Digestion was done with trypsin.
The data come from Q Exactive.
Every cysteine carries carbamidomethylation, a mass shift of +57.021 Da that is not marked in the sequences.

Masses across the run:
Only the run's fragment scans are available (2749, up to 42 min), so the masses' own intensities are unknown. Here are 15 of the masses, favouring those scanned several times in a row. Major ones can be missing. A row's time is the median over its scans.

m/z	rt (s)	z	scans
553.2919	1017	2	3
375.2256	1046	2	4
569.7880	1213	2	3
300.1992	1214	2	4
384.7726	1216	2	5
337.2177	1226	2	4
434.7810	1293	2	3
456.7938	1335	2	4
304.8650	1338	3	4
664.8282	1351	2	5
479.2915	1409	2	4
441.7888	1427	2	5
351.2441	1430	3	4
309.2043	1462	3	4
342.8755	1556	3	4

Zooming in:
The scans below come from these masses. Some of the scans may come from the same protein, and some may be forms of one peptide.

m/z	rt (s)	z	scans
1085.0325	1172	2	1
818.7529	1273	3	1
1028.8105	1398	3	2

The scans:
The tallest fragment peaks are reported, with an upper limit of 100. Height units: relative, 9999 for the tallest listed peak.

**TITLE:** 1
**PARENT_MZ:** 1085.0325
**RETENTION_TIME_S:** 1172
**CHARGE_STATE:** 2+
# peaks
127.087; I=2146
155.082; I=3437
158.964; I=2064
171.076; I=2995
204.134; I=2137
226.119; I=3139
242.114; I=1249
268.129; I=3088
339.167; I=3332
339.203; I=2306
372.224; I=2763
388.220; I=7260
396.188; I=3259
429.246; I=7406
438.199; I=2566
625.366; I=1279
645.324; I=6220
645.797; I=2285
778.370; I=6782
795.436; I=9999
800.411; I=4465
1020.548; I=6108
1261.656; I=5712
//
Peptide: GETGPSGPPGAP(ox)GAPGAP(ox)GPVGPAGK (confidence 35%)
Peak assignments: [(204.134, "y2"), (226.119, "internal PGA"), (242.114, "internal GPS"), (268.129, "internal P(ox)GP"), (339.167, "internal PSGP"), (372.224, "y4"), (396.188, "internal PGAP(ox)G"), (429.246, "y5"), (625.366, "y7"), (795.436, "y9"), (1020.548, "y12"), (1261.656, "y15")]

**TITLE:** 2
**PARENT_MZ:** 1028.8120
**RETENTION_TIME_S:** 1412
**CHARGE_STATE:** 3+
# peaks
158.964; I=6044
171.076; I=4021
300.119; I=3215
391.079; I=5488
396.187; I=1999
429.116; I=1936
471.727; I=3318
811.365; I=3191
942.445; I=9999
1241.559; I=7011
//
Peptide: GIP(ox)GPPGSP(ox)GPQGFQGPPGEP(ox)GEPGSSGPMGPR (confidence 15%) / GIP(ox)GPP(ox)GSPGPQGFQGPPGEP(ox)GEPGSSGPMGPR (confidence 15%)
Peak assignments (top candidate): [(171.076, "internal P(ox)G"), (300.119, "internal GEP(ox)"), (396.187, "internal P(ox)GPQ"), (471.727, "y10^2+"), (811.365, "y17^2+"), (942.445, "y10"), (1241.559, "y13")]

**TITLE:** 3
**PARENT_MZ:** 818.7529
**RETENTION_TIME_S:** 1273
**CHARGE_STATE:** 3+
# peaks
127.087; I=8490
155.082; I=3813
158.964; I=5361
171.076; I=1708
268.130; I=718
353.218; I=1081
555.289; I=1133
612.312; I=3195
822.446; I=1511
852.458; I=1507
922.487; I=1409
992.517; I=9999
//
Peptide: GPPGSAGSPGKDGINGIP(ox)GPIGP(ox)P(ox)GPR (confidence 20%) / GPPGSAGSPGKDGINGIP(ox)GPIGPP(ox)GP(ox)R (confidence 20%)
Peak assignments (top candidate): [(127.087, "a2"), (155.082, "b2"), (171.076, "internal P(ox)G"), (268.130, "internal P(ox)GP"), (555.289, "y5"), (612.312, "y6"), (822.446, "y8"), (922.487, "y19^2+"), (992.517, "y10")]

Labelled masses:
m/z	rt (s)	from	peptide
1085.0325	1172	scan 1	GETGPSGPPGAP(ox)GAPGAP(ox)GPVGPAGK (only a guess)
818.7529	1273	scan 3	GPPGSAGSPGKDGINGIP(ox)GPIGP(ox)P(ox)GPR (only a guess)
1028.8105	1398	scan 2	GIP(ox)GPPGSP(ox)GPQGFQGPPGEP(ox)GEPGSSGPMGPR (only a guess)